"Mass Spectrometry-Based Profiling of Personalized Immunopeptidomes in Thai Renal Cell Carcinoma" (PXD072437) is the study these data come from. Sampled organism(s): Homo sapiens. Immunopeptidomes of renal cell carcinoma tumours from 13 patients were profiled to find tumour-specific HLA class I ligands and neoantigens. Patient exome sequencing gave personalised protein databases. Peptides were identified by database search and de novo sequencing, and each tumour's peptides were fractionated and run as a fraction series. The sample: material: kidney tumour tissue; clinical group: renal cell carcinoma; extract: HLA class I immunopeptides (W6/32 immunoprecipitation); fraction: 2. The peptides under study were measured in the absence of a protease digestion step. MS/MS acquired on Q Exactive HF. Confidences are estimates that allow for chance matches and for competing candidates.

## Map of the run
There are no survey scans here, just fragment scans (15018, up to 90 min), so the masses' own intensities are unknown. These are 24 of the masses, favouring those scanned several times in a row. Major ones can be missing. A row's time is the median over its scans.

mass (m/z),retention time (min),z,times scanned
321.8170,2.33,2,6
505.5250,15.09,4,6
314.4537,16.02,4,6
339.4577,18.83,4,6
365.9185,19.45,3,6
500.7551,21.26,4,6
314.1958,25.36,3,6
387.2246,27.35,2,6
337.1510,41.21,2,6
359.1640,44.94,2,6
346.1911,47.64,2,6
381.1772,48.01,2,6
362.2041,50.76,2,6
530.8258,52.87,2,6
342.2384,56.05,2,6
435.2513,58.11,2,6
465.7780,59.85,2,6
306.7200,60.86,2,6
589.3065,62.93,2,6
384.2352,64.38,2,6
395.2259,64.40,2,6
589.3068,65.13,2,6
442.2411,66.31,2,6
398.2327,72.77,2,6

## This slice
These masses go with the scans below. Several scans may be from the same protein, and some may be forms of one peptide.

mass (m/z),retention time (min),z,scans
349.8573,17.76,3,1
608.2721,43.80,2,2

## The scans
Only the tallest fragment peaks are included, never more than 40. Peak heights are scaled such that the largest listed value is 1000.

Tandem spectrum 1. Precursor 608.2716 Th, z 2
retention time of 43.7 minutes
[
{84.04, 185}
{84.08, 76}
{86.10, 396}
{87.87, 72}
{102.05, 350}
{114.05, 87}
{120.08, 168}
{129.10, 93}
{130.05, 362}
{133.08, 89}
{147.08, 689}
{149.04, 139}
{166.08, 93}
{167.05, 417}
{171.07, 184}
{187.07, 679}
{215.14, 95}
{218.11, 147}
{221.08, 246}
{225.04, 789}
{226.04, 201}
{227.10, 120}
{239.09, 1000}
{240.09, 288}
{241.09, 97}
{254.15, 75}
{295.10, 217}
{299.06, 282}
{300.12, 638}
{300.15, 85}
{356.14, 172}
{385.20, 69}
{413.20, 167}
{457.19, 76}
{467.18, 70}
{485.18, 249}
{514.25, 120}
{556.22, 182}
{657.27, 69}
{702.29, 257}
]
Peaks accounted for:
ion	m/z
y1	147.08
y2	218.11
y6	702.29
b1	114.05
b2	171.07
b3	300.12
b4	413.20
b5	514.25
y1-NH3	130.05
int(PEE)	356.14
int(PEEE)	485.18
int(PEEEA)	556.22
imm(E-H2O)	84.04
imm(L/I)	86.10
imm(E)	102.05
Proposed peptide: [+42.0106]-AGELTPEEEAQ - 0.99

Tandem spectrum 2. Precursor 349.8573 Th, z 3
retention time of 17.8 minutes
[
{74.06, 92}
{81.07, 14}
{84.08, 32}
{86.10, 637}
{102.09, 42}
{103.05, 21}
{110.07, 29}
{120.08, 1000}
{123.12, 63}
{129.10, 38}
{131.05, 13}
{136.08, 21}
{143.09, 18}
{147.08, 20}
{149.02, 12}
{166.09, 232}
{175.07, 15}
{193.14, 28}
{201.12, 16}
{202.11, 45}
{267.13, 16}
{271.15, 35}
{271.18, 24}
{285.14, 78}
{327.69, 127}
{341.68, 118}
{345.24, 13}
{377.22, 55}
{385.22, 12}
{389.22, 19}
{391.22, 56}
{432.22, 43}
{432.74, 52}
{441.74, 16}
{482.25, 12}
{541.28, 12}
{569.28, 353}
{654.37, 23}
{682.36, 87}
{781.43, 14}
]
Peaks accounted for:
ion	m/z
y1	166.09
y2	267.13
b2	175.07
b4	432.22
b5	569.28
b5++	285.14
b6	682.36
b6++	341.68
b7	781.43
b7++	391.22
b8++	441.74
b8-H2O++	432.74
a2	147.08
a5	541.28
a6	654.37
int(VT)	201.12
imm(T)	74.06
imm(L/I)	86.10
imm(H)	110.07
imm(F)	120.08
Proposed peptide: SSTRHIVTF - 0.99

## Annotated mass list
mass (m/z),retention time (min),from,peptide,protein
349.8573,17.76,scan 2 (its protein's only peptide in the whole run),SSTRHIVTF,VWF (rests on one peptide)
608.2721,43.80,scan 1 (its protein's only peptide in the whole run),[+42.0106]-AGELTPEEEAQ,"CALML5, a contaminant (rests on one peptide)"